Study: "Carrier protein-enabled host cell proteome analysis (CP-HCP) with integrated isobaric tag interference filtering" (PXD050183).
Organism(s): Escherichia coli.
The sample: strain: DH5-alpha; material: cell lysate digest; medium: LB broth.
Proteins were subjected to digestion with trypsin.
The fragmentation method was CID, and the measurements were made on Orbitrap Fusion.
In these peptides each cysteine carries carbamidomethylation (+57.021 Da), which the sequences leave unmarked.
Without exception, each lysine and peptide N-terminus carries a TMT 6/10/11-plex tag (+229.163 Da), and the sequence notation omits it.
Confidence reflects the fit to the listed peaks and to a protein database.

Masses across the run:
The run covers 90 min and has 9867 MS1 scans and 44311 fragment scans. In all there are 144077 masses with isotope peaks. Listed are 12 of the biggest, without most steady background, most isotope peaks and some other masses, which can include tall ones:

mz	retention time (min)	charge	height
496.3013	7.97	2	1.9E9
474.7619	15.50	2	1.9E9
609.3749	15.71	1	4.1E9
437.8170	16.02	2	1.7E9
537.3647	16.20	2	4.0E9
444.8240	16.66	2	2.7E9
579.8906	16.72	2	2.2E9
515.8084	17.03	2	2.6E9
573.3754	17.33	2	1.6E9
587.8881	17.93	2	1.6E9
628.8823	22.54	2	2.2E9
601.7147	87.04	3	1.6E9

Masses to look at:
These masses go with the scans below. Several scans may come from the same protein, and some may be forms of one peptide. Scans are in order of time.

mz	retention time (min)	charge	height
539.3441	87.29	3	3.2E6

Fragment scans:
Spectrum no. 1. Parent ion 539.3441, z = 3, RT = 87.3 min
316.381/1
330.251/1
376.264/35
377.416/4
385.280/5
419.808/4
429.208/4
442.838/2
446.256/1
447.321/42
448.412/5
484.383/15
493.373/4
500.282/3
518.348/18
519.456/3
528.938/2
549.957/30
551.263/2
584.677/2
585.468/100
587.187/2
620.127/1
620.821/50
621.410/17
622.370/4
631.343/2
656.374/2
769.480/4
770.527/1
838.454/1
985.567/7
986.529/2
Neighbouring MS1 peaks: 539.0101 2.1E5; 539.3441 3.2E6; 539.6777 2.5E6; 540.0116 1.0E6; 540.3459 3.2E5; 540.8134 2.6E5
Annotation:
y1: 376.264
y2: 447.321
y3: 518.348
b5: 769.480
b7: 985.567
Best match: ALEIISELAAK
Estimated confidence: 99%

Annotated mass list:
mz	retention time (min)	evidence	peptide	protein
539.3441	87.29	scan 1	ALEIISELAAK	ptsN